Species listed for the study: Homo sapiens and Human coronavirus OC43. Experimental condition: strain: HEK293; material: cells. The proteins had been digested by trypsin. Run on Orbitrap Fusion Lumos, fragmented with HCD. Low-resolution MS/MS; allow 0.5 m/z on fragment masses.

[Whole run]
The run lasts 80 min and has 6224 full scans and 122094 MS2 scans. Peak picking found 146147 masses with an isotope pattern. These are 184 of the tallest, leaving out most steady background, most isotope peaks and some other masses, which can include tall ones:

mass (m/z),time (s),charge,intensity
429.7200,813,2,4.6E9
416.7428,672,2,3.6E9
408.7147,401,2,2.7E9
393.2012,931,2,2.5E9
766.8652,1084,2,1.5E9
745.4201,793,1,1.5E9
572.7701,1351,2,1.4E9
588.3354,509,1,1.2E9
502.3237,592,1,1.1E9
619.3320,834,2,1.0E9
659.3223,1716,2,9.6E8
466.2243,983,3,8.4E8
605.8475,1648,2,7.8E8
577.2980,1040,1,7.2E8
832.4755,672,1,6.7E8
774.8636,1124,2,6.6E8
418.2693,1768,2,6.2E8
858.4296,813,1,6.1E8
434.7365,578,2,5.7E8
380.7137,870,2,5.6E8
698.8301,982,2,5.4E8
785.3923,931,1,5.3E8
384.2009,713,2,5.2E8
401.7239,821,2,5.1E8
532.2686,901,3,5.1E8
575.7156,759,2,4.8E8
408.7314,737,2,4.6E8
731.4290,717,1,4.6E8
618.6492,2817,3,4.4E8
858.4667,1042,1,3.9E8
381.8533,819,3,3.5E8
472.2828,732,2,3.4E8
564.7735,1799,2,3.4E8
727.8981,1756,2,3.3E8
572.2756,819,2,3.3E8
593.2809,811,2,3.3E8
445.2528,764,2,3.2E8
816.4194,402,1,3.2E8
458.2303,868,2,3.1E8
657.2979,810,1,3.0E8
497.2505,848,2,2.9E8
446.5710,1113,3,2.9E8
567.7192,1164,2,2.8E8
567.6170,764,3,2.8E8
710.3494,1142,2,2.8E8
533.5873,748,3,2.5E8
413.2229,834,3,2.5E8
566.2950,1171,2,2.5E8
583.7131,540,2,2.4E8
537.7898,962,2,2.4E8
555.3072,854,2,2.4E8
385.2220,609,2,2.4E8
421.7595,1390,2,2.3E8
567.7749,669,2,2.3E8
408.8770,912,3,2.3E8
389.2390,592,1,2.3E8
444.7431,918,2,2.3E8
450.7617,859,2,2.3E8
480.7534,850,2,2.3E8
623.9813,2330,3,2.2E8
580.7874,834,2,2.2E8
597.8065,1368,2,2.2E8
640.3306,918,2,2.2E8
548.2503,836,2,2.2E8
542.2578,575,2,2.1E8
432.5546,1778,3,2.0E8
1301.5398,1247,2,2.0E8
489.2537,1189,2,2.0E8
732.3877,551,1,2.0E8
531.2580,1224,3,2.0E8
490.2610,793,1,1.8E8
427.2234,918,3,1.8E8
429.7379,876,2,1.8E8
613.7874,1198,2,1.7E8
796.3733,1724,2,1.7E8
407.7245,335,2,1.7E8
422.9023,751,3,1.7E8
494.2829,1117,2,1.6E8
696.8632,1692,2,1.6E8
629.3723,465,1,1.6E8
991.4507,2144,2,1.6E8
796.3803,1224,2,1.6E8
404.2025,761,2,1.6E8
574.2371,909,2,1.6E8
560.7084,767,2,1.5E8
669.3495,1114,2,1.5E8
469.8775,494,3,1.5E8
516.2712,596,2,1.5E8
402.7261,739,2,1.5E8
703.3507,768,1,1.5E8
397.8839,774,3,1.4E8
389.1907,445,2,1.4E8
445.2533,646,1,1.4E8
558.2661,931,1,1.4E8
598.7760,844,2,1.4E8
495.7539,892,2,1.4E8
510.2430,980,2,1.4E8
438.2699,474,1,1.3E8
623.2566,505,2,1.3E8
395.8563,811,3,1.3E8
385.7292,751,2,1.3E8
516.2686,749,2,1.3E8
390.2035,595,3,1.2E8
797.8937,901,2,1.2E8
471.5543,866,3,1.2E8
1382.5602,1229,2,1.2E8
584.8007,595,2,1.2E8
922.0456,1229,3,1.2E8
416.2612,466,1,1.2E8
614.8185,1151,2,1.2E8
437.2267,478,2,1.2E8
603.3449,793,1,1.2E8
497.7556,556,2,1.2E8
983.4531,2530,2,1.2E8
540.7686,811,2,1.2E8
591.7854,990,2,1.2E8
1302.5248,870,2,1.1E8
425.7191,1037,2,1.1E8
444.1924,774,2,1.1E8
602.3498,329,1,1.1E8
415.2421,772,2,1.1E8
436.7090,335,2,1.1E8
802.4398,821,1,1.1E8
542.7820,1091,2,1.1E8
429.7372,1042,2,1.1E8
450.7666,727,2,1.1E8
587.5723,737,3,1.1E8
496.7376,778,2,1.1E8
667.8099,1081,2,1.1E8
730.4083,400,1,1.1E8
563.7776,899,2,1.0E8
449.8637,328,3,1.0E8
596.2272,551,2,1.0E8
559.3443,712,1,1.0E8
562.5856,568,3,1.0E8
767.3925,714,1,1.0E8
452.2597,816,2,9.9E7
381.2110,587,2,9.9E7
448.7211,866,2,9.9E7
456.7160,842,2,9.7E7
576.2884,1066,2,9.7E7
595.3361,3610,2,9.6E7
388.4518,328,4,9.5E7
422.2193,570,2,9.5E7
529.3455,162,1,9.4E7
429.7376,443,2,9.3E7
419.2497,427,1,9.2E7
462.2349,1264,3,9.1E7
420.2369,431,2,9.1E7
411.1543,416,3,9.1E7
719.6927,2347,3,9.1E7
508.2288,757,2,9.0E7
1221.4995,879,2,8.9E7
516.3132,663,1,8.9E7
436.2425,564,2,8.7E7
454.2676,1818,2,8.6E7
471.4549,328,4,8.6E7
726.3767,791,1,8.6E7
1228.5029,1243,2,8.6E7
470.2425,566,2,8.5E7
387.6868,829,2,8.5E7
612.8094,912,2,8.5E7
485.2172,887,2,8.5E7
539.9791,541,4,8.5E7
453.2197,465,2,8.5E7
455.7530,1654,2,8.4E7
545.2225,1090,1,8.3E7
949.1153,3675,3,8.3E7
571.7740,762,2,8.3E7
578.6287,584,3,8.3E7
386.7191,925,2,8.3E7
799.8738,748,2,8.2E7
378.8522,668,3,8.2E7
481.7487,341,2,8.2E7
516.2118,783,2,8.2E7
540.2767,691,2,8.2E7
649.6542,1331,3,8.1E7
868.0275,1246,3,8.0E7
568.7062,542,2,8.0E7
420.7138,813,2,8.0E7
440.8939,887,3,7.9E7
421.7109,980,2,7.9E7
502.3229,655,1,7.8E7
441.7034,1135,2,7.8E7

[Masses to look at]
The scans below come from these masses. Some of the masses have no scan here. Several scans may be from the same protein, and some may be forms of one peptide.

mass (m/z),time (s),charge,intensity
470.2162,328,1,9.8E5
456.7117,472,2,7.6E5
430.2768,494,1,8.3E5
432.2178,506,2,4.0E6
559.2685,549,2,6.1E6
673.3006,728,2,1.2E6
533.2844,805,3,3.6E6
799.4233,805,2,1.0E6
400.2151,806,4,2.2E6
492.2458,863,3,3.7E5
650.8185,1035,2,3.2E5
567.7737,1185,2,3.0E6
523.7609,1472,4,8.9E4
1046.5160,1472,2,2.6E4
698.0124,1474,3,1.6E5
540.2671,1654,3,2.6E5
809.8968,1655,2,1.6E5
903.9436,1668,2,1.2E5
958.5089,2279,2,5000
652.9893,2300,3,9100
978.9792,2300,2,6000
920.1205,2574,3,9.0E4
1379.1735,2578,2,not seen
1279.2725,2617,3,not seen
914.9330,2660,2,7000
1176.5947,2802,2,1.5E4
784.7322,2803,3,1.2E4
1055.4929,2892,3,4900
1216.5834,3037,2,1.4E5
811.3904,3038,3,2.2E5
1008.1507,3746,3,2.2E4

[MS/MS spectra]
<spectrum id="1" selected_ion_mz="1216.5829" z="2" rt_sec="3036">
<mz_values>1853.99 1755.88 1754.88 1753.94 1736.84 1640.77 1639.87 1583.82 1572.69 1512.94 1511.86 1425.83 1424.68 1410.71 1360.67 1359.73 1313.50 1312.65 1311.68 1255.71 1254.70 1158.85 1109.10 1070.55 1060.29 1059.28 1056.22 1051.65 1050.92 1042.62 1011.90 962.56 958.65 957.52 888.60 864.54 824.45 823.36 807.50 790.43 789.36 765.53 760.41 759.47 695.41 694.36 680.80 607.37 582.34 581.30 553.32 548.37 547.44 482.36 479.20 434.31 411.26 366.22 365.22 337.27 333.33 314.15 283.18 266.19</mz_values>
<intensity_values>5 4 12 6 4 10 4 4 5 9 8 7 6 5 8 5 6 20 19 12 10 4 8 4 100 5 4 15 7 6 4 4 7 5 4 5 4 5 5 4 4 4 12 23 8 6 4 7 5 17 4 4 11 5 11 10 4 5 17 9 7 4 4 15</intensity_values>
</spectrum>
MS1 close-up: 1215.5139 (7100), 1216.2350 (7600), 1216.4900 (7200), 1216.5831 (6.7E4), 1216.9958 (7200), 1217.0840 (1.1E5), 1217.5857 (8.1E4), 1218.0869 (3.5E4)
Plausible peptides:
- TDPPAVNGASLGPSIS(ph)EPDLTSVK, good
- TDPPAVNGASLGPS(ph)ISEPDLTSVK, speculative
The fragments leave the site open.
Protein: Tyrosine-protein phosphatase non-receptor type 14 (PTPN14, Q15678)
Annotated peaks for the first candidate: 1060.29 -> y_21(2+), 759.47 -> y_7, 1311.68 -> y_13-H3PO4, 581.30 -> b_6, 1255.71 -> y_11, 760.41 -> y_7 M+1, 547.44 -> y_5, 1254.70 -> y_12-H3PO4, 434.31 -> y_4, 695.41 -> b_7, 1511.86 -> y_15-H3PO4, 1360.67 -> b_15-NH3, 333.33 -> y_3, 1753.94 -> y_18-H3PO4, 1424.68 -> y_14-H3PO4, 823.36 -> b_9, 582.34 -> b_6 M+1, 1359.73 -> b_15-H2O, 957.52 -> y_9-H3PO4, 482.36 -> b_5, 1639.87 -> y_17-H3PO4, 553.32 -> a_6, 314.15 -> b_3, 411.26 -> b_4, 962.56 -> y_20-H3PO4(2+), 548.37 -> y_5 M+1, 1070.55 -> y_10-H3PO4, 888.60 -> y_8

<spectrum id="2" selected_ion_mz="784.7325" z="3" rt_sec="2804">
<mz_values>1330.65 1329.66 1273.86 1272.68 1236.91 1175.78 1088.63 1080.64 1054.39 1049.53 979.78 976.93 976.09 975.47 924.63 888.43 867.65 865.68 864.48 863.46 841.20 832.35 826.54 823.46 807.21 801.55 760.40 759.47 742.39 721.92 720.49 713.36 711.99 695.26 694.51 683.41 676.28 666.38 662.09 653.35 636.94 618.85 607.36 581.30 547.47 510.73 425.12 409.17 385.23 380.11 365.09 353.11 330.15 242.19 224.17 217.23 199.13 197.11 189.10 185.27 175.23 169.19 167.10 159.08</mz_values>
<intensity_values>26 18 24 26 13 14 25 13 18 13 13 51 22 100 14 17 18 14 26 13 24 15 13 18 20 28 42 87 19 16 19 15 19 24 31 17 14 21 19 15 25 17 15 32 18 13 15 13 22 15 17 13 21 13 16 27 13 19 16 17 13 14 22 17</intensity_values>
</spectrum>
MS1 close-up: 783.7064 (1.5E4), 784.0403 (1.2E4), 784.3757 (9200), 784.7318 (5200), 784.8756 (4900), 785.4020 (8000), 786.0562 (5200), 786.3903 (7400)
Compared with scan 1, this peptide measures about 79.98 Da lighter. The peaks in common include scan 1's b_6, b_7, b_9, y_5, y_7 and y_8. Shifted by that mass: scan 1's y_11 to 1175.78.
Plausible peptides:
- TDPPAVNGASLGPSISEPDLTSVK, firm
Protein: Tyrosine-protein phosphatase non-receptor type 14 (PTPN14, Q15678)
Annotated peaks: 975.47 -> y_9, 759.47 -> y_7, 760.40 -> y_7 M+1, 581.30 -> b_6, 217.23 -> b_2, 1272.68 -> y_12, 636.94 -> y_12(2+), 1088.63 -> y_10, 1273.86 -> y_12 M+1, 695.26 -> b_7, 167.10 -> y_3(2+), 742.39 -> y_7-NH3, 823.46 -> b_9, 1329.66 -> y_13, 547.47 -> y_5, 888.43 -> y_8, 189.10 -> a_2, 721.92 -> y_14(2+), 1175.78 -> y_11, 1080.64 -> b_12, 199.13 -> b_2-H2O

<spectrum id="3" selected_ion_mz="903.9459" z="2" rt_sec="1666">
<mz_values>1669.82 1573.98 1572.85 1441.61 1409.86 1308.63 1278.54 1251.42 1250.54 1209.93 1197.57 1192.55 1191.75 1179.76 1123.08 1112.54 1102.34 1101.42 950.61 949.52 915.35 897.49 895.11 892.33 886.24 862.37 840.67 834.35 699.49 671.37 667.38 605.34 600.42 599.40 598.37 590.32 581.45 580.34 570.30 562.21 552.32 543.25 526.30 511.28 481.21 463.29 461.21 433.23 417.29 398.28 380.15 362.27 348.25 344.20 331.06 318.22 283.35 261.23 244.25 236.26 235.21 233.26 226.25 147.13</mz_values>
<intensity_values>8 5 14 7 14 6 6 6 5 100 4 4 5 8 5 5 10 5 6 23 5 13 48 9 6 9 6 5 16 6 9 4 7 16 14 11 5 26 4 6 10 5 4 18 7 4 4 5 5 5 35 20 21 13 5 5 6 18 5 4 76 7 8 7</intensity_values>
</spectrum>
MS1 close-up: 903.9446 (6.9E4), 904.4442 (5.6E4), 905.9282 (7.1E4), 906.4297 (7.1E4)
Plausible peptides:
- HPYTVPYGPQGVYSNK, firm
Protein: Tyrosine-protein phosphatase non-receptor type 14 (PTPN14, Q15678)
Annotated peaks: 235.21 -> b_2, 895.11 -> parent-H2O(2+), 380.15 -> b_3-H2O, 580.34 -> b_5-H2O, 949.52 -> y_9, 348.25 -> y_3, 511.28 -> y_4, 261.23 -> y_2, 599.40 -> b_11(2+), 1409.86 -> y_13, 1572.85 -> y_14, 598.37 -> b_5, 897.49 -> b_8-H2O, 590.32 -> b_11-H2O(2+), 667.38 -> y_6, 892.33 -> y_8, 1179.76 -> b_11-H2O, 1669.82 -> y_15, 147.13 -> y_1, 481.21 -> b_4-H2O, 1441.61 -> b_13-H2O, 1308.63 -> y_12, 950.61 -> y_9 M+1, 244.25 -> y_2-NH3, 581.45 -> b_5-H2O M+1, 915.35 -> b_8, 398.28 -> b_3, 1573.98 -> y_14 M+1, 1191.75 -> y_11-H2O, 1197.57 -> b_11, 570.30 -> a_5, 605.34 -> y_11(2+)

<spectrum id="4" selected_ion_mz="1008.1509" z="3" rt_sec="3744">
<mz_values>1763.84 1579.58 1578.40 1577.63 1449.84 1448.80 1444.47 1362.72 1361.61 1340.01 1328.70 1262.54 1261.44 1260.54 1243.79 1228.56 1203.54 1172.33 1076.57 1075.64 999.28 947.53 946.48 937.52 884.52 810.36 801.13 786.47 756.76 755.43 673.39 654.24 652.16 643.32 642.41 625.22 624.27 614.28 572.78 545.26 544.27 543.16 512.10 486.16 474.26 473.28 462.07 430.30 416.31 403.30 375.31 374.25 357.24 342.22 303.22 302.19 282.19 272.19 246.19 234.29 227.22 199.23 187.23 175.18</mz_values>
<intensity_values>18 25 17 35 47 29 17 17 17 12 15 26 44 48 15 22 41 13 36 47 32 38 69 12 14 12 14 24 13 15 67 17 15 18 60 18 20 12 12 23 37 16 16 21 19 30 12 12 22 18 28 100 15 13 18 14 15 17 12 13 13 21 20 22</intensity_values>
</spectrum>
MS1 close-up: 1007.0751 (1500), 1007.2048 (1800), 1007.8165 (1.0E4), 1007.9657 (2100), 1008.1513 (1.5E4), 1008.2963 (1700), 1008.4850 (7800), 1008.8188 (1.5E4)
Plausible peptides:
- LLDSNVIEC(cam)TLSVESTGQEC(cam)LEAVAQR isolated at M+1, good
Protein: Tyrosine-protein phosphatase non-receptor type 14 (PTPN14, Q15678)
Annotated peaks: 374.25 -> y_3, 946.48 -> y_8, 673.39 -> y_6, 642.41 -> b_6, 1260.54 -> y_11, 1075.64 -> y_9, 1261.44 -> y_11 M+1, 1203.54 -> y_10, 947.53 -> y_8 M+1, 544.27 -> y_5, 1076.57 -> y_9 M+1, 1577.63 -> y_14, 473.28 -> y_4, 1448.80 -> y_13, 375.31 -> y_3 M+1, 786.47 -> y_7, 175.18 -> y_1, 199.23 -> a_2, 624.27 -> b_6-H2O, 643.32 -> b_6 M+1, 303.22 -> y_2, 1763.84 -> y_16, 1362.72 -> y_12 M+1, 1361.61 -> y_12, 543.16 -> b_5, 755.43 -> b_7, 357.24 -> y_3-NH3, 1328.70 -> b_12-NH3, 884.52 -> b_8, 342.22 -> b_3, 227.22 -> b_2

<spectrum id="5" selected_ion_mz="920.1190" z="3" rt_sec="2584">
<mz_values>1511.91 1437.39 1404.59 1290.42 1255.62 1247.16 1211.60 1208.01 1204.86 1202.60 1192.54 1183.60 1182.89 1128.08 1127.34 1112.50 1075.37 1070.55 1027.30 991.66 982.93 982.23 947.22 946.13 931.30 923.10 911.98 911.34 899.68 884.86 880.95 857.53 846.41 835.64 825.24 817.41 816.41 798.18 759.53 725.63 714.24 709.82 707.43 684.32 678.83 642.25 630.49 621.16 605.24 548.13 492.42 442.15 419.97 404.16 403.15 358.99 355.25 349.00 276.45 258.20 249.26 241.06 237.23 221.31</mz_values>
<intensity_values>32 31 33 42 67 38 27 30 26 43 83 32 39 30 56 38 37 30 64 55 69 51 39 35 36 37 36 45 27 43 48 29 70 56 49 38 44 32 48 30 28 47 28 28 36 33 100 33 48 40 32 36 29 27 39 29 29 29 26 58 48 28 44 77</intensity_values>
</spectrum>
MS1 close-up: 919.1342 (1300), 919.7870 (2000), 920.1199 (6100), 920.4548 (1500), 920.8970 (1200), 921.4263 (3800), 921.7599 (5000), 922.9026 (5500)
Plausible peptides:
- TFQEDSSPVVHQ(deam)SLQEVSEPLTATK, fair
- TFQEDSSPVVHQSLQEVSEPLTATK isolated at M+1, speculative
- TFQEDSSPVVHQSLQ(deam)EVSEPLTATK, speculative
Protein: Tyrosine-protein phosphatase non-receptor type 14 (PTPN14, Q15678)
Annotated peaks for the first candidate: 630.49 -> y_6, 221.31 -> a_2, 846.41 -> y_8, 982.93 -> y_18(2+), 1255.62 -> y_23(2+), 1127.34 -> y_21(2+), 991.66 -> b_9 or b_18-H2O(2+), 249.26 -> b_2, 759.53 -> y_7, 884.86 -> y_16(2+), 1202.60 -> y_11, 678.83 -> b_12(2+), 621.16 -> b_5, 1211.60 -> b_22-H2O(2+)

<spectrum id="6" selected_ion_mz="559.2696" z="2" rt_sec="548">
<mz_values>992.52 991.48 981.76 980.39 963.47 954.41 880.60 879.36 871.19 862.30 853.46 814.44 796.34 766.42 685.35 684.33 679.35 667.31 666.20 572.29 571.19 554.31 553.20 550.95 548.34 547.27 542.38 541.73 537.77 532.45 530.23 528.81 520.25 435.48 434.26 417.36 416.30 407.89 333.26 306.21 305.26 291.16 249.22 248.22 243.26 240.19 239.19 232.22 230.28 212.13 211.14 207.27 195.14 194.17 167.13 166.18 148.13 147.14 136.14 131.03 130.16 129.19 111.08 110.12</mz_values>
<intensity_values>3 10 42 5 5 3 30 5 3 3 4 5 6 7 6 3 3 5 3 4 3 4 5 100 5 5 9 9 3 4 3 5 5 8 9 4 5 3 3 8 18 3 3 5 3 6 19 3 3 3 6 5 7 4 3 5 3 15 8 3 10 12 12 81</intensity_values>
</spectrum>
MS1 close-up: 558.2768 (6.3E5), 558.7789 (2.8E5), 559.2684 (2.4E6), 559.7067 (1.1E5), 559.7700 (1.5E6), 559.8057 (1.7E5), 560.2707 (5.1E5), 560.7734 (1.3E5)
Plausible peptides:
- HTNSMLEGTK, firm
Protein: Tyrosine-protein phosphatase non-receptor type 14 (PTPN14, Q15678)
Annotated peaks: 239.19 -> b_2, 305.26 -> y_3, 147.14 -> y_1, 129.19 -> y_1-H2O, 434.26 -> y_4, 211.14 -> a_2, 796.34 -> b_7-NH3, 547.27 -> y_5, 248.22 -> y_2, 963.47 -> y_9-NH3, 667.31 -> b_6-NH3, 553.20 -> b_5-H2O, 416.30 -> y_4-H2O, 853.46 -> b_8-NH3, 684.33 -> b_6, 571.19 -> b_5, 954.41 -> b_9-NH3, 230.28 -> y_2-H2O

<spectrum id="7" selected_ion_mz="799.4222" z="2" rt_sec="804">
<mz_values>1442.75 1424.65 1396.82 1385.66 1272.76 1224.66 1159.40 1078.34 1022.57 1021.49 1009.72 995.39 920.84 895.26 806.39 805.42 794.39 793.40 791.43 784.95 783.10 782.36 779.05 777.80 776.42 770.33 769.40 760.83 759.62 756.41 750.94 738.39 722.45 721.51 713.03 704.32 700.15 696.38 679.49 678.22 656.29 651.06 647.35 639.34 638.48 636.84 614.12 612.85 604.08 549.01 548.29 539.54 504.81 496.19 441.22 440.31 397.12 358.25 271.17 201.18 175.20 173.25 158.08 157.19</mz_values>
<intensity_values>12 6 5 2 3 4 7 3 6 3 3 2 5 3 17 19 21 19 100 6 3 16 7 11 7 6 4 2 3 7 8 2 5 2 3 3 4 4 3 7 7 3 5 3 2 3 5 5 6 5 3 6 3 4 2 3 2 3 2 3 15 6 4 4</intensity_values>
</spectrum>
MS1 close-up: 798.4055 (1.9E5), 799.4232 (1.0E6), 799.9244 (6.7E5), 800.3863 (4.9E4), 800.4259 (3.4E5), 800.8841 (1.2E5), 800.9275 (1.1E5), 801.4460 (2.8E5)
Plausible peptides:
- RGILHTDSQSQSLR, firm
Protein: Tyrosine-protein phosphatase non-receptor type 14 (PTPN14, Q15678)
Annotated peaks: 805.42 -> y_7, 793.40 -> b_7, 175.20 -> y_1, 678.22 -> b_6, 776.42 -> b_7-NH3, 1424.65 -> y_13-NH3, 157.19 -> y_1-H2O, 1021.49 -> y_9, 440.31 -> b_4, 358.25 -> y_3-NH3, 721.51 -> y_13(2+), 271.17 -> y_2-NH3

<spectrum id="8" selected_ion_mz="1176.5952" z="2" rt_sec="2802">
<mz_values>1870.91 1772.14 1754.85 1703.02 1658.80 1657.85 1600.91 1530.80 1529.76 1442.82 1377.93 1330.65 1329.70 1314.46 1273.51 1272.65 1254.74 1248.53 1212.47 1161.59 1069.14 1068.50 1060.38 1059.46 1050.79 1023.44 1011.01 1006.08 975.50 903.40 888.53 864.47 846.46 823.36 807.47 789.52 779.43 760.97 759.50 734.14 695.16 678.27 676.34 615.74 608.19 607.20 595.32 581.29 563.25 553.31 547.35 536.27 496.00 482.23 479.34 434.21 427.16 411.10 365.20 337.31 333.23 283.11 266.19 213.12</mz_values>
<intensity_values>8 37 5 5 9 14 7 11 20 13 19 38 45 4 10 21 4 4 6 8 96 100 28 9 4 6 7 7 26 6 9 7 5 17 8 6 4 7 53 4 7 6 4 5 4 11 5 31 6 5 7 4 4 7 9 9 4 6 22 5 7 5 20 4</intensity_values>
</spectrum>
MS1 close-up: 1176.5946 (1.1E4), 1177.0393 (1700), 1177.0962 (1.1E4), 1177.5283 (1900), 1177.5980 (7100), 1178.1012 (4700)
The same neutral mass as scan 2, at another charge and at about the same time. Shared peaks include scan 2's b_6, b_9, y_5, y_7, y_8, y_9, y_12 and y_13.
Plausible peptides:
- TDPPAVNGASLGPSISEPDLTSVK, firm
Protein: Tyrosine-protein phosphatase non-receptor type 14 (PTPN14, Q15678)
Annotated peaks: 1068.50 -> y_22(2+), 759.50 -> y_7, 1329.70 -> y_13, 1330.65 -> y_13 M+1, 1772.14 -> y_18, 581.29 -> b_6, 975.50 -> y_9, 1272.65 -> y_12, 1529.76 -> y_15, 823.36 -> b_9, 1657.85 -> y_17, 1442.82 -> y_14, 1530.80 -> y_15 M+1, 1273.51 -> y_12 M+1, 1059.46 -> y_22-H2O(2+), 434.21 -> y_4, 1658.80 -> y_17 M+1, 888.53 -> y_8, 1870.91 -> y_19, 1011.01 -> y_21-H2O(2+), 547.35 -> y_5, 333.23 -> y_3, 482.23 -> b_5, 1600.91 -> y_16, 563.25 -> b_6-H2O, 1023.44 -> b_11, 411.10 -> b_4, 678.27 -> b_7-NH3, 553.31 -> a_6, 1754.85 -> y_18-NH3, 1254.74 -> y_12-H2O

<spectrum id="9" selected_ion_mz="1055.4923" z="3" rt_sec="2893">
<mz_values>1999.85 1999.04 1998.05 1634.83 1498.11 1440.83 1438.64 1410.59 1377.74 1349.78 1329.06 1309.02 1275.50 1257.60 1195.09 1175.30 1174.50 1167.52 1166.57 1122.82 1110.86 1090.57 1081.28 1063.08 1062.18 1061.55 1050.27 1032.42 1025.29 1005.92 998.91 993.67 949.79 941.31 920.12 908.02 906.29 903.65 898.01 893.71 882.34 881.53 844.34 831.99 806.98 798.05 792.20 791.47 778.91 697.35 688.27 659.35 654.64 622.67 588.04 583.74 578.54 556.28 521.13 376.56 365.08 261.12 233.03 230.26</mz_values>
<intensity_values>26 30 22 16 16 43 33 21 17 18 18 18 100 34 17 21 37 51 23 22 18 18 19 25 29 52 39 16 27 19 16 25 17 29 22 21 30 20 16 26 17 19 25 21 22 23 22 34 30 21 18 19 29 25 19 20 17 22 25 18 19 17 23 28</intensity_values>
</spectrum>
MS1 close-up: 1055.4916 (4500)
Plausible peptides:
- VASGNDHLVM(ox)LTADGDLYTLGC(cam)GEQGQLGR isolated at M+1, speculative
- VASGN(deam)DHLVM(ox)LTADGDLYTLGC(cam)GEQGQLGR, speculative
Protein: Regulator of chromosome condensation (RCC1, P18754), if the peptide is right
Annotated peaks for the first candidate: 1275.50 -> y_12, 1061.55 -> y_10, 1440.83 -> b_14, 1174.50 -> y_11, 1257.60 -> y_12-H2O, 1438.64 -> y_13, 230.26 -> a_3, 844.34 -> y_8, 521.13 -> b_10(2+), 798.05 -> b_16-H2O(2+), 920.12 -> y_17(2+), 806.98 -> b_16(2+), 1410.59 -> b_27(2+), 1005.92 -> y_19(2+), 588.04 -> y_11(2+)

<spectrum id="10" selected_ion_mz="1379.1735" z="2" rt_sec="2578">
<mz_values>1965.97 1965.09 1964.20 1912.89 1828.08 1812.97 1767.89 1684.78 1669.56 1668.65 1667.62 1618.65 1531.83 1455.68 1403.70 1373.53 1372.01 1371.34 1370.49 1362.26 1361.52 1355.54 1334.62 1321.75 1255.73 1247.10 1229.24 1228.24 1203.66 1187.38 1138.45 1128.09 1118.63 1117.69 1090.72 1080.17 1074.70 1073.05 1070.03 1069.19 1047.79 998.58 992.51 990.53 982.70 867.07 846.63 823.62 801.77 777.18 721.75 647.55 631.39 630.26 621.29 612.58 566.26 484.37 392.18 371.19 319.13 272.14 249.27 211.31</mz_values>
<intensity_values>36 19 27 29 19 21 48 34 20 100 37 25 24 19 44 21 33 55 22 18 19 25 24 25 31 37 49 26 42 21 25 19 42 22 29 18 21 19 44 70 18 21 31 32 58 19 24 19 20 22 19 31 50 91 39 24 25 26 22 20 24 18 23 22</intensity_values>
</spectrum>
Plausible peptides:
- TFQEDSSPVVHQSLQEVSEPLTATK, good
Protein: Tyrosine-protein phosphatase non-receptor type 14 (PTPN14, Q15678)
Annotated peaks: 630.26 -> y_6, 1069.19 -> y_20(2+), 621.29 -> b_5, 1667.62 -> y_15, 1090.72 -> b_10, 1355.54 -> b_12, 319.13 -> y_3, 846.63 -> y_8, 249.27 -> b_2, 777.18 -> b_7-H2O, 1370.49 -> parent-H2O(2+), 1117.69 -> y_21-H2O(2+), 1074.70 -> y_10, 1812.97 -> b_16, 721.75 -> b_13(2+)

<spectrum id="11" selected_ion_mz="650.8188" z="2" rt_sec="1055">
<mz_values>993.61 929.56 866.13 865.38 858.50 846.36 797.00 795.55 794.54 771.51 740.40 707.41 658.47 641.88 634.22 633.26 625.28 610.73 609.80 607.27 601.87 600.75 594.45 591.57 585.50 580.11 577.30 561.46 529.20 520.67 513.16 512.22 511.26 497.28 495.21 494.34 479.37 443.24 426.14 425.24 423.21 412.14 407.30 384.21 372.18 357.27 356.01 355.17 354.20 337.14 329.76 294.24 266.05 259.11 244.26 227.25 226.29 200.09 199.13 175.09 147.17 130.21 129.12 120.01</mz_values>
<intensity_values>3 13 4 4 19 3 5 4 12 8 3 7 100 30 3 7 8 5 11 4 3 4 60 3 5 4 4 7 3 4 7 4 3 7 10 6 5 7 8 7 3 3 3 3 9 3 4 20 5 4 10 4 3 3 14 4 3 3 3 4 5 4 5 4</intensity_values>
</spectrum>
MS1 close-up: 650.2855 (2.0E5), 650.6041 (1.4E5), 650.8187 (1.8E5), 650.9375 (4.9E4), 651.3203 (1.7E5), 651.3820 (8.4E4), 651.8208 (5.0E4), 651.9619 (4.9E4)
Plausible peptides:
- QDQASLPPAM(ox)AR, firm
Protein: Tyrosine-protein phosphatase non-receptor type 14 (PTPN14, Q15678)
Annotated peaks: 658.47 -> y_6, 641.88 -> parent-H2O(2+), 355.17 -> b_3-NH3, 858.50 -> y_8, 244.26 -> b_2, 929.56 -> y_9, 329.76 -> y_6(2+), 372.18 -> b_3, 625.28 -> b_6-H2O, 426.14 -> b_4-NH3, 771.51 -> y_7, 425.24 -> b_4-H2O, 443.24 -> b_4, 561.46 -> y_5, 354.20 -> b_3-H2O, 227.25 -> b_2-NH3, 175.09 -> y_1, 356.01 -> b_3-NH3 M+1, 512.22 -> b_5-H2O, 740.40 -> b_7

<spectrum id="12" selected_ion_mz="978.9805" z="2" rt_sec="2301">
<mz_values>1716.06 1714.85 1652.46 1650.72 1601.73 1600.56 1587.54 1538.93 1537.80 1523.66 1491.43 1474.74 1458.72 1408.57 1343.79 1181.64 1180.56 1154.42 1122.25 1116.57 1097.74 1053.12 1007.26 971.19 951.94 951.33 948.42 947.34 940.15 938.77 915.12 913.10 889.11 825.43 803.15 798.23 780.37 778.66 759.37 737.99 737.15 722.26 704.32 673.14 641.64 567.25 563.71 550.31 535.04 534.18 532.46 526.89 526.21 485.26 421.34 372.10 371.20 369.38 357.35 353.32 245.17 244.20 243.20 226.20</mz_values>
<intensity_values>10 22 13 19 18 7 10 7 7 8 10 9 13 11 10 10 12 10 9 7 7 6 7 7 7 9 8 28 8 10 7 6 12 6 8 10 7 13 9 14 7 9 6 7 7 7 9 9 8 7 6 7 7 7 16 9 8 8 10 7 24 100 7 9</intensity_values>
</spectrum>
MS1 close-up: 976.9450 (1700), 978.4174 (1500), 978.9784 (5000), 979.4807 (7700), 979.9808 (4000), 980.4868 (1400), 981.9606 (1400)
Plausible peptides:
- KLEEGM(ox)VFTEYEQIPK, firm
Protein: Tyrosine-protein phosphatase non-receptor type 14 (PTPN14, Q15678)
Annotated peaks: 244.20 -> y_2, 1180.56 -> b_10, 1154.42 -> y_9, 1343.79 -> b_11, 357.35 -> y_3, 1181.64 -> b_10 M+1, 226.20 -> y_2-H2O, 759.37 -> y_6-H2O, 371.20 -> b_3, 915.12 -> y_15(2+), 1600.56 -> b_13, 485.26 -> y_4, 353.32 -> b_3-H2O, 704.32 -> b_6

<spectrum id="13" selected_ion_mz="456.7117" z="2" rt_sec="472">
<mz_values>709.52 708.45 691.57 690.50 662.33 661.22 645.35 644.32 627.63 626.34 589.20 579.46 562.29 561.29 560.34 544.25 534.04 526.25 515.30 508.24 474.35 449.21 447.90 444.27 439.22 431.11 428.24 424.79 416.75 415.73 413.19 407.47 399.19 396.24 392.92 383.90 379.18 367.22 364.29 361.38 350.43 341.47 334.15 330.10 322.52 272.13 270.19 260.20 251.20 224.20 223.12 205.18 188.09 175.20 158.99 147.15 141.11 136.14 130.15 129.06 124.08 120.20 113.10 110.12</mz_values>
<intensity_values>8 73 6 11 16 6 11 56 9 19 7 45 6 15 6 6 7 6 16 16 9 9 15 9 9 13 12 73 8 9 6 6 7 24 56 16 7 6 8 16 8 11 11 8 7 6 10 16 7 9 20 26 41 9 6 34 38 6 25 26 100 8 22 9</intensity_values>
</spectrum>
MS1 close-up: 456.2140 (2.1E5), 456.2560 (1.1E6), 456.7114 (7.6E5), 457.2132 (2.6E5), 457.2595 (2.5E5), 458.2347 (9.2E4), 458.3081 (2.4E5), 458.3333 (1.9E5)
Plausible peptides:
- GM(ox)EAM(ox)TLK, firm
Protein: Tyrosine-protein phosphatase non-receptor type 14 (PTPN14, Q15678)
Annotated peaks: 708.45 -> y_6, 579.46 -> y_5, 147.15 -> y_1, 205.18 -> b_2, 508.24 -> y_4, 361.38 -> y_3, 260.20 -> y_2, 447.90 -> parent-H2O(2+), 428.24 -> y_7(2+), 334.15 -> b_3, 709.52 -> y_6 M+1

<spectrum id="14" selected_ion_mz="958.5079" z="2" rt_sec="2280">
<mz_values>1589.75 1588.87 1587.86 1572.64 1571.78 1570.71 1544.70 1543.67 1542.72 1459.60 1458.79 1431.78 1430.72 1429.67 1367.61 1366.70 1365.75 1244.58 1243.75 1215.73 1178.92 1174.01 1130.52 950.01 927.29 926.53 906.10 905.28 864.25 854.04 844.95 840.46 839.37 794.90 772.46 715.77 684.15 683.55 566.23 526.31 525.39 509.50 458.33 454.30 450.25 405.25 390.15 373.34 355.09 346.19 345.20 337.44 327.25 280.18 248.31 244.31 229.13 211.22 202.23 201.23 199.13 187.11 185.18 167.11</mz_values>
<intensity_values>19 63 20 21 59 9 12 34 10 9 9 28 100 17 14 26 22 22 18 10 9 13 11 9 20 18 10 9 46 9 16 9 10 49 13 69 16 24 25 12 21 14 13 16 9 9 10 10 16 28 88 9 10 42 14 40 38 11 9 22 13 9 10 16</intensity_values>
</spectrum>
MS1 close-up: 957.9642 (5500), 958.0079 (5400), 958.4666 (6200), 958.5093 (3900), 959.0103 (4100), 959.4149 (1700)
Plausible peptides:
- EVVPYEEN(deam)RVELIPTK, tentative
Protein: Tyrosine-protein phosphatase non-receptor type 14 (PTPN14, Q15678), if the peptide is right
Annotated peaks: 345.20 -> y_3, 1588.87 -> y_13, 1571.78 -> b_13, 794.90 -> y_13(2+), 229.13 -> b_2, 201.23 -> a_2, 1572.64 -> b_13 M+1, 1589.75 -> y_13 M+1, 248.31 -> y_2, 458.33 -> y_4, 211.22 -> b_2-H2O, 327.25 -> y_3-H2O, 1458.79 -> b_12, 1459.60 -> b_12 M+1

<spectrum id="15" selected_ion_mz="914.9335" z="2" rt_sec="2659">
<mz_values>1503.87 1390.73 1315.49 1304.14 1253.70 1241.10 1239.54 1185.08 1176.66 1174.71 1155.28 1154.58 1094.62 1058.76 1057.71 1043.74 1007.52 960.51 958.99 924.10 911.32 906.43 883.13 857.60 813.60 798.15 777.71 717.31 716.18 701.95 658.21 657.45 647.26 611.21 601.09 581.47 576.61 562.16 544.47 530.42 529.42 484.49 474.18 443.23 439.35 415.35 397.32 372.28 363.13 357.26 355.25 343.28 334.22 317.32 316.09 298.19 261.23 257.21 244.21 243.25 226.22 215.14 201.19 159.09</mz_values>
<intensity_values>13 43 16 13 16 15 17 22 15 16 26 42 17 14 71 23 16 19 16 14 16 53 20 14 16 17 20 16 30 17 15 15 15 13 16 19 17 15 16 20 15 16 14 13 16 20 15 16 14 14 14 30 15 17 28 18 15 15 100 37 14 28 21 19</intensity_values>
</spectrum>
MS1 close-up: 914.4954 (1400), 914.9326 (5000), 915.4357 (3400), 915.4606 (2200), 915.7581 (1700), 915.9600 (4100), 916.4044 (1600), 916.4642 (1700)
Relative to scan 12, this peptide measures about 128.09 Da lighter. Shared peaks include that scan's y_2, y_3 and y_9. Moved by the same mass: that scan's b_3 to 243.25 (b_2 here).
Plausible peptides:
- LEEGM(ox)VFTEYEQIPK, firm
Protein: Tyrosine-protein phosphatase non-receptor type 14 (PTPN14, Q15678)
Annotated peaks: 244.21 -> y_2, 1154.58 -> y_9, 243.25 -> b_2, 215.14 -> a_2, 1253.70 -> y_10, 372.28 -> b_3, 1007.52 -> y_8, 647.26 -> a_6, 657.45 -> b_6-H2O, 226.22 -> y_2-H2O, 357.26 -> y_3

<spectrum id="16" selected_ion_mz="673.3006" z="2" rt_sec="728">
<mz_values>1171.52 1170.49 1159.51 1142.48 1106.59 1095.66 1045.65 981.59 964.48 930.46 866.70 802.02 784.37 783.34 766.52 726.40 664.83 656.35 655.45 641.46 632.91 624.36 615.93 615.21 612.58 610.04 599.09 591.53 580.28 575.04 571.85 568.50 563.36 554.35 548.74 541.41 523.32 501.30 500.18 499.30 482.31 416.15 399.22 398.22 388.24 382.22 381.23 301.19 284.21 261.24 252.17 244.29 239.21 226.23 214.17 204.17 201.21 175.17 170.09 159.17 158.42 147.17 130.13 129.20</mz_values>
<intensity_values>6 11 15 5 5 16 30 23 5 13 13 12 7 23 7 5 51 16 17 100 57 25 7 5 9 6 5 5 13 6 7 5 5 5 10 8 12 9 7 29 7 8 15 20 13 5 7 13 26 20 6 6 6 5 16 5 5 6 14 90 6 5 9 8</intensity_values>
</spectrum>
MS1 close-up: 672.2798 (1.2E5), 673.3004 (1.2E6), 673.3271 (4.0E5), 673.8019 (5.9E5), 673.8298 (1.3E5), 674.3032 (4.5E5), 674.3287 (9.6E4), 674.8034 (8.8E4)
Plausible peptides:
- WNDM(ox)GNITHNK, firm
Protein: Tyrosine-protein phosphatase non-receptor type 14 (PTPN14, Q15678)
Annotated peaks: 1045.65 -> y_9, 499.30 -> y_4, 284.21 -> b_2-NH3, 783.34 -> y_7, 398.22 -> y_3, 261.24 -> y_2, 1159.51 -> y_10, 930.46 -> y_8, 580.28 -> y_10(2+), 388.24 -> a_3, 301.19 -> b_2, 523.32 -> y_9(2+), 130.13 -> y_1-NH3, 129.20 -> y_1-H2O, 416.15 -> b_3, 381.23 -> y_3-NH3, 784.37 -> y_7 M+1, 482.31 -> y_4-NH3, 500.18 -> y_4 M+1, 726.40 -> y_6, 147.17 -> y_1, 1142.48 -> y_10-NH3, 563.36 -> b_4

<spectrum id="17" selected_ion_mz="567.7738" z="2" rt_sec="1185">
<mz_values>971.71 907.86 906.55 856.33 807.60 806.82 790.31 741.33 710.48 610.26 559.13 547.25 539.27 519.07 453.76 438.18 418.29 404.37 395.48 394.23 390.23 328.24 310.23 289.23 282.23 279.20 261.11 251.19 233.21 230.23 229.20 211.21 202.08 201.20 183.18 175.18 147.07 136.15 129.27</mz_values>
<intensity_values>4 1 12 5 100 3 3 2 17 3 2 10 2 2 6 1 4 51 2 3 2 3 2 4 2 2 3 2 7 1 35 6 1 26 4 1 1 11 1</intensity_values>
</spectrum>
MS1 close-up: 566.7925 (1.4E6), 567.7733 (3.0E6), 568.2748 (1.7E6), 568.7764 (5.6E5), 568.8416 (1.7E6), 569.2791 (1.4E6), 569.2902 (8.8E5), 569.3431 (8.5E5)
Plausible peptides:
- EVVPYEENR, firm
Protein: Tyrosine-protein phosphatase non-receptor type 14 (PTPN14, Q15678)
Annotated peaks: 807.60 -> y_6, 404.37 -> y_6(2+), 229.20 -> b_2, 201.20 -> a_2, 710.48 -> y_5, 906.55 -> y_7, 136.15 -> immonium Y, 547.25 -> y_4, 453.76 -> y_7(2+), 211.21 -> b_2-H2O, 289.23 -> y_2, 418.29 -> y_3, 328.24 -> b_3, 310.23 -> b_3-H2O, 175.18 -> y_1

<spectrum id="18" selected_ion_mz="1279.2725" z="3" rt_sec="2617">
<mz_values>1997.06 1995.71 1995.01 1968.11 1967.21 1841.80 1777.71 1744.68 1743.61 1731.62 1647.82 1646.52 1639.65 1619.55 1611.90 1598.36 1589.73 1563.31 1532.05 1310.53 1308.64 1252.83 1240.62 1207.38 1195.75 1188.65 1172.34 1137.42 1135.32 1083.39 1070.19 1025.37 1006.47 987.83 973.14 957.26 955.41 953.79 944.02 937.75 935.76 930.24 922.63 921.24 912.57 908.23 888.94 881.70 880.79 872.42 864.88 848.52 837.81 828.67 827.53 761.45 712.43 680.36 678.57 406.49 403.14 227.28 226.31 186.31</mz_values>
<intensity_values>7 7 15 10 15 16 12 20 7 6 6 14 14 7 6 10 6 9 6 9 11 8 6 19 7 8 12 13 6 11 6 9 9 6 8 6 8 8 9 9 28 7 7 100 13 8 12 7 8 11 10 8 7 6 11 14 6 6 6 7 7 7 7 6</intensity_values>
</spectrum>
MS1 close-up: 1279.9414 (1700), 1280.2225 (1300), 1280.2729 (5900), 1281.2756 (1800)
Plausible peptides:
- AFPQLGGRPGPEGEGSLESQPPPLQTQAC(cam)PESSC(cam)LR isolated at M+1, tentative
Protein: Protein HEXIM1 (HEXIM1, O94992), if the peptide is right
Annotated peaks: 921.24 -> y_16(2+), 1207.38 -> y_10, 1995.01 -> b_20, 1639.65 -> y_31(2+), 1646.52 -> y_14, 872.42 -> y_15(2+), 1308.64 -> y_11, 827.53 -> b_8, 1598.36 -> b_31-H2O(2+), 848.52 -> y_7, 1743.61 -> y_15, 828.67 -> b_8 M+1

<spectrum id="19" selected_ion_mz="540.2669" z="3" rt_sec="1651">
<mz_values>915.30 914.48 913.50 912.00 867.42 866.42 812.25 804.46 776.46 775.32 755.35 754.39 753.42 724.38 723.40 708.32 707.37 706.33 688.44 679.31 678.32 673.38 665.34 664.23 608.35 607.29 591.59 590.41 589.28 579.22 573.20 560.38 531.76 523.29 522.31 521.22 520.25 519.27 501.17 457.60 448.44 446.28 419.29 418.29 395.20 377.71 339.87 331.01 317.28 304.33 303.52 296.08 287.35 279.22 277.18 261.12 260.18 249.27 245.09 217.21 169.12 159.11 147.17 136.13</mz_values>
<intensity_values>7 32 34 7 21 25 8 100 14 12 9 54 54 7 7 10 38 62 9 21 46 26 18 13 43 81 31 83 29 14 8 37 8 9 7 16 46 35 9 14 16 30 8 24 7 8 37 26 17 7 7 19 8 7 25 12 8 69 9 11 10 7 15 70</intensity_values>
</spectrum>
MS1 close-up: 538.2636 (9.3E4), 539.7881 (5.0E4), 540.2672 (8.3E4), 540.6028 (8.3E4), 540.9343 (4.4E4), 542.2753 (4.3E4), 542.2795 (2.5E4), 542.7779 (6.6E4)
Plausible peptides:
- FRTDSVC(cam)YATTGLK, firm
Protein: Tyrosine-protein phosphatase non-receptor type 14 (PTPN14, Q15678)
Annotated peaks: 590.41 -> y_6, 607.29 -> b_5, 136.13 -> immonium Y, 706.33 -> b_6, 753.42 -> y_7, 520.25 -> b_4, 608.35 -> b_5 M+1, 519.27 -> y_5, 913.50 -> y_8, 591.59 -> y_6 M+1, 589.28 -> b_5-H2O, 866.42 -> b_7, 418.29 -> y_4, 317.28 -> y_3, 521.22 -> b_4 M+1, 147.17 -> y_1, 457.60 -> y_8(2+), 261.12 -> b_4(2+), 688.44 -> b_6-H2O, 419.29 -> y_4 M+1, 260.18 -> y_2, 377.71 -> y_7(2+), 159.11 -> y_3(2+)

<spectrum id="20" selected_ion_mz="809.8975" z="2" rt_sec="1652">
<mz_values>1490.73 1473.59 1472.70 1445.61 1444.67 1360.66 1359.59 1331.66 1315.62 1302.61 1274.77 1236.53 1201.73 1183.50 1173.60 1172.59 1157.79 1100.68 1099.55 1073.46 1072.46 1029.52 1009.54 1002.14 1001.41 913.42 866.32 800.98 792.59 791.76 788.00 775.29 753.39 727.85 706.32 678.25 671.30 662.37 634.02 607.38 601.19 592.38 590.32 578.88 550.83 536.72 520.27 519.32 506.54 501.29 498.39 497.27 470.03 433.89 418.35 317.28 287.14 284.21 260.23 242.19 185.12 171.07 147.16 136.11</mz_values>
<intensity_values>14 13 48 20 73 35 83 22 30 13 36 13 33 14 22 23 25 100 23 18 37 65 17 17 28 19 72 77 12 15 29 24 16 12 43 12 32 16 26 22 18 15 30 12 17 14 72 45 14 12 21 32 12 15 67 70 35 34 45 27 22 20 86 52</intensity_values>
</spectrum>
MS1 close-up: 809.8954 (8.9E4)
The same neutral mass as scan 19, at another charge and at about the same time. Recurring here: scan 19's b_7, y_1, y_2, y_3, y_4, y_5, y_7 and y_8.
Plausible peptides:
- FRTDSVC(cam)YATTGLK, firm
Protein: Tyrosine-protein phosphatase non-receptor type 14 (PTPN14, Q15678)
Annotated peaks: 147.16 -> y_1, 1359.59 -> b_12, 800.98 -> parent-H2O(2+), 520.27 -> b_4, 866.32 -> b_7, 317.28 -> y_3, 418.35 -> y_4, 1029.52 -> b_8, 136.11 -> immonium Y, 1472.70 -> b_13, 260.23 -> y_2, 519.32 -> y_5, 706.32 -> b_6, 1360.66 -> b_12 M+1, 287.14 -> b_2-NH3, 590.32 -> y_6 or b_5-NH3, 1315.62 -> y_12, 242.19 -> y_2-H2O, 1099.55 -> y_10, 607.38 -> b_5, 1331.66 -> a_12, 913.42 -> y_8, 753.39 -> y_7, 433.89 -> b_7(2+), 1183.50 -> b_10-H2O, 1302.61 -> b_11, 1473.59 -> b_13 M+1, 501.29 -> y_5-H2O

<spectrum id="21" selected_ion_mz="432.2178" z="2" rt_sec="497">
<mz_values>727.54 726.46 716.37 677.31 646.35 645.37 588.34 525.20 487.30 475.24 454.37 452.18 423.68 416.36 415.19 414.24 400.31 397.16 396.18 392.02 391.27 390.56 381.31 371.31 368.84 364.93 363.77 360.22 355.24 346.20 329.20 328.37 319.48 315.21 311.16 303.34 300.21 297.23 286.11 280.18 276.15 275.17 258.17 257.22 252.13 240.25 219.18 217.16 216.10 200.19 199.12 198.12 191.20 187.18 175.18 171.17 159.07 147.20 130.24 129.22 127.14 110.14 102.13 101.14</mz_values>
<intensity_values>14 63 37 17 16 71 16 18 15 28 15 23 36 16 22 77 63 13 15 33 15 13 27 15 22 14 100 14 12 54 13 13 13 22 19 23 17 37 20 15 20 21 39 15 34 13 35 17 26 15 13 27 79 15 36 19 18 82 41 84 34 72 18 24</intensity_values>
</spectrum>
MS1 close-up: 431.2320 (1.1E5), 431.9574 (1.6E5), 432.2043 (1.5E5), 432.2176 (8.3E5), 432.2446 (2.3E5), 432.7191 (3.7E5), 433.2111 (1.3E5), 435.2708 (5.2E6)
Plausible peptides:
- M(ox)AGLEAQK, firm
Protein: Tyrosine-protein phosphatase non-receptor type 14 (PTPN14, Q15678)
Annotated peaks: 147.20 -> y_1, 191.20 -> a_2, 645.37 -> y_6, 346.20 -> y_3, 258.17 -> b_3-H2O or y_2-NH3, 716.37 -> y_7, 219.18 -> b_2, 475.24 -> y_4, 275.17 -> y_2, 276.15 -> b_3, 646.35 -> y_6 M+1, 588.34 -> y_5

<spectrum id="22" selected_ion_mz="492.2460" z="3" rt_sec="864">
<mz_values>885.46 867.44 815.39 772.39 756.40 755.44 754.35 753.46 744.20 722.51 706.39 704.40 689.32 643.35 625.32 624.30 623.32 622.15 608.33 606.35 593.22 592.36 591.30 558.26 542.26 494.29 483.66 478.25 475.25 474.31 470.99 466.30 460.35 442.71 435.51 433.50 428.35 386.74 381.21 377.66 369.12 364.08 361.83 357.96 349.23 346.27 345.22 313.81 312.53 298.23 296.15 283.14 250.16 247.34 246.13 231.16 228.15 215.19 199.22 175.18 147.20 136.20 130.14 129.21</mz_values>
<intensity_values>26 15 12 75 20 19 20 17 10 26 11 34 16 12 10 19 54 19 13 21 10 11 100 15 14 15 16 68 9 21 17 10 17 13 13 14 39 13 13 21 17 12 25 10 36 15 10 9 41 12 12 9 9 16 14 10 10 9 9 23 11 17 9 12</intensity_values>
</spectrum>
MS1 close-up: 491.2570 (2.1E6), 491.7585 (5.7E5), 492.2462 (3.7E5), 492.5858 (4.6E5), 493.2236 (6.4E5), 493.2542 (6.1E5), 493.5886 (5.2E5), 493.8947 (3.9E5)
Plausible peptides:
- RHSLEVM(ox)NSMVR, good
- RHSLEVMNSM(ox)VR, speculative
The fragments leave the site open.
Protein: Tyrosine-protein phosphatase non-receptor type 14 (PTPN14, Q15678)
Annotated peaks for the first candidate: 591.30 -> y_10(2+), 623.32 -> b_5, 312.53 -> b_5(2+), 704.40 -> b_6-H2O, 722.51 -> b_6, 361.83 -> b_6(2+), 175.18 -> y_1, 606.35 -> y_5, 474.31 -> y_4-H2O, 624.30 -> b_5 M+1, 753.46 -> y_6, 494.29 -> b_4, 381.21 -> b_3, 435.51 -> b_7(2+), 129.21 -> a_1

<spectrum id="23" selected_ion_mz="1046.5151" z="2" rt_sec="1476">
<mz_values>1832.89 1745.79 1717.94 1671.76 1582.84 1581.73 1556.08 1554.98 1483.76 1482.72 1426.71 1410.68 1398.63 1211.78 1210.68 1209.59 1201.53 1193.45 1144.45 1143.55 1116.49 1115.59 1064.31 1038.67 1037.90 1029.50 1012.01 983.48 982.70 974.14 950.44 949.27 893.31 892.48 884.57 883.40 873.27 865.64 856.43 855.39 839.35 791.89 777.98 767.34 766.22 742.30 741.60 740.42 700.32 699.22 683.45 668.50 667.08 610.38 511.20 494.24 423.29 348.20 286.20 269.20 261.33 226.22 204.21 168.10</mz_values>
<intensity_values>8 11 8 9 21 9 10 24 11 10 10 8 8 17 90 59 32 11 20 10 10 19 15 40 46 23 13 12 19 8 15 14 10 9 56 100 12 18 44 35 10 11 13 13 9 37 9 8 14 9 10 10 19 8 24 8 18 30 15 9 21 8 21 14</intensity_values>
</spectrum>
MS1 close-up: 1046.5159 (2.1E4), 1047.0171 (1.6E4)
Compared with scan 3, this peptide measures about 285.14 Da heavier. The peaks in common include scan 3's y_2, y_3, y_4, y_8 and y_9. Shifted by that mass, divided by the ion's charge: that scan's b_3 to 683.45 (b_5 here), b_5 to 883.40 (b_7 here), b_11 to 1482.72 (b_13 here), b_11(2+) to 742.30 (b_13(2+) here).
Plausible peptides:
- ERHPYTVPYGPQGVYSNK, firm
Protein: Tyrosine-protein phosphatase non-receptor type 14 (PTPN14, Q15678)
Annotated peaks: 883.40 -> b_7, 1209.59 -> y_11, 884.57 -> b_7 M+1, 1037.90 -> parent-H2O(2+), 742.30 -> b_13(2+), 855.39 -> a_7, 348.20 -> y_3, 511.20 -> y_4, 261.33 -> y_2, 1115.59 -> a_9, 423.29 -> b_3, 286.20 -> b_2, 949.27 -> y_9, 767.34 -> b_6-NH3, 1483.76 -> b_13 M+1, 1143.55 -> b_9, 683.45 -> b_5, 1482.72 -> b_13, 269.20 -> b_2-NH3, 1581.73 -> b_14, 892.48 -> y_8, 766.22 -> b_6-H2O, 494.24 -> y_4-NH3, 610.38 -> y_5

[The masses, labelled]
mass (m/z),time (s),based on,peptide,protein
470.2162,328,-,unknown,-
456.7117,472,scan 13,GM(ox)EAM(ox)TLK,PTPN14
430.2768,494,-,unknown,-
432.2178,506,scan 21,M(ox)AGLEAQK,PTPN14
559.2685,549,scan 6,HTNSMLEGTK,PTPN14
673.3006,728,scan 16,WNDM(ox)GNITHNK,PTPN14
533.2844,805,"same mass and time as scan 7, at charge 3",RGILHTDSQSQSLR,PTPN14
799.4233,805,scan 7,RGILHTDSQSQSLR,PTPN14
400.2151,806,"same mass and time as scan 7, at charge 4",RGILHTDSQSQSLR,PTPN14
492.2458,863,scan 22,RHSLEVM(ox)NSMVR (site uncertain),PTPN14
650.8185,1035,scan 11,QDQASLPPAM(ox)AR,PTPN14
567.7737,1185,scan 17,EVVPYEENR,PTPN14
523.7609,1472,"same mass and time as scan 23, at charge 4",ERHPYTVPYGPQGVYSNK,PTPN14
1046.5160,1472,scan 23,ERHPYTVPYGPQGVYSNK,PTPN14
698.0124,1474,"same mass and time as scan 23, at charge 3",ERHPYTVPYGPQGVYSNK,PTPN14
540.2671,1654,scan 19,FRTDSVC(cam)YATTGLK,PTPN14
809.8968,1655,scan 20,FRTDSVC(cam)YATTGLK,PTPN14
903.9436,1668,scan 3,HPYTVPYGPQGVYSNK,PTPN14
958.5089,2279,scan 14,EVVPYEEN(deam)RVELIPTK (only a guess),"PTPN14, if the peptide is right"
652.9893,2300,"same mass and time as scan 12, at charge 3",KLEEGM(ox)VFTEYEQIPK,PTPN14
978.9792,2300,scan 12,KLEEGM(ox)VFTEYEQIPK,PTPN14
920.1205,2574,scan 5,TFQEDSSPVVHQ(deam)SLQEVSEPLTATK (modification uncertain),PTPN14
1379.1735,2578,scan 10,TFQEDSSPVVHQSLQEVSEPLTATK,PTPN14
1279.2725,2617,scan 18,AFPQLGGRPGPEGEGSLESQPPPLQTQAC(cam)PESSC(cam)LR isolated at M+1 (uncertain),"HEXIM1, if the peptide is right"
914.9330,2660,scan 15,LEEGM(ox)VFTEYEQIPK,PTPN14
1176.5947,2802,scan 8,TDPPAVNGASLGPSISEPDLTSVK,PTPN14
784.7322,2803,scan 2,TDPPAVNGASLGPSISEPDLTSVK,PTPN14
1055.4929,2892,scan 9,VASGNDHLVM(ox)LTADGDLYTLGC(cam)GEQGQLGR isolated at M+1 (only a guess),"RCC1, if the peptide is right"
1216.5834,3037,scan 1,TDPPAVNGASLGPSIS(ph)EPDLTSVK (site uncertain),PTPN14
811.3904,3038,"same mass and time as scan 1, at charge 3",TDPPAVNGASLGPSIS(ph)EPDLTSVK (site uncertain),PTPN14
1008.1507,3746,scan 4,LLDSNVIEC(cam)TLSVESTGQEC(cam)LEAVAQR isolated at M+1,PTPN14

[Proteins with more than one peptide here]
- Scans 1, 2, 3, 4, 5, 6, 7, 8, 10, 11, 12, 13, 15, 16, 17, 19, 20, 21, 22 and 23: 16 peptides of Tyrosine-protein phosphatase non-receptor type 14 (PTPN14, Q15678). These scans cover residues 27-53, 254-264, 454-467, 492-509, 608-632, 640-659, 766-777, 794-817, 855-862, 903-918, 941-949, 1044-1057 and 1102-1111 of its 1187 residues. Scan 14 may belong here too.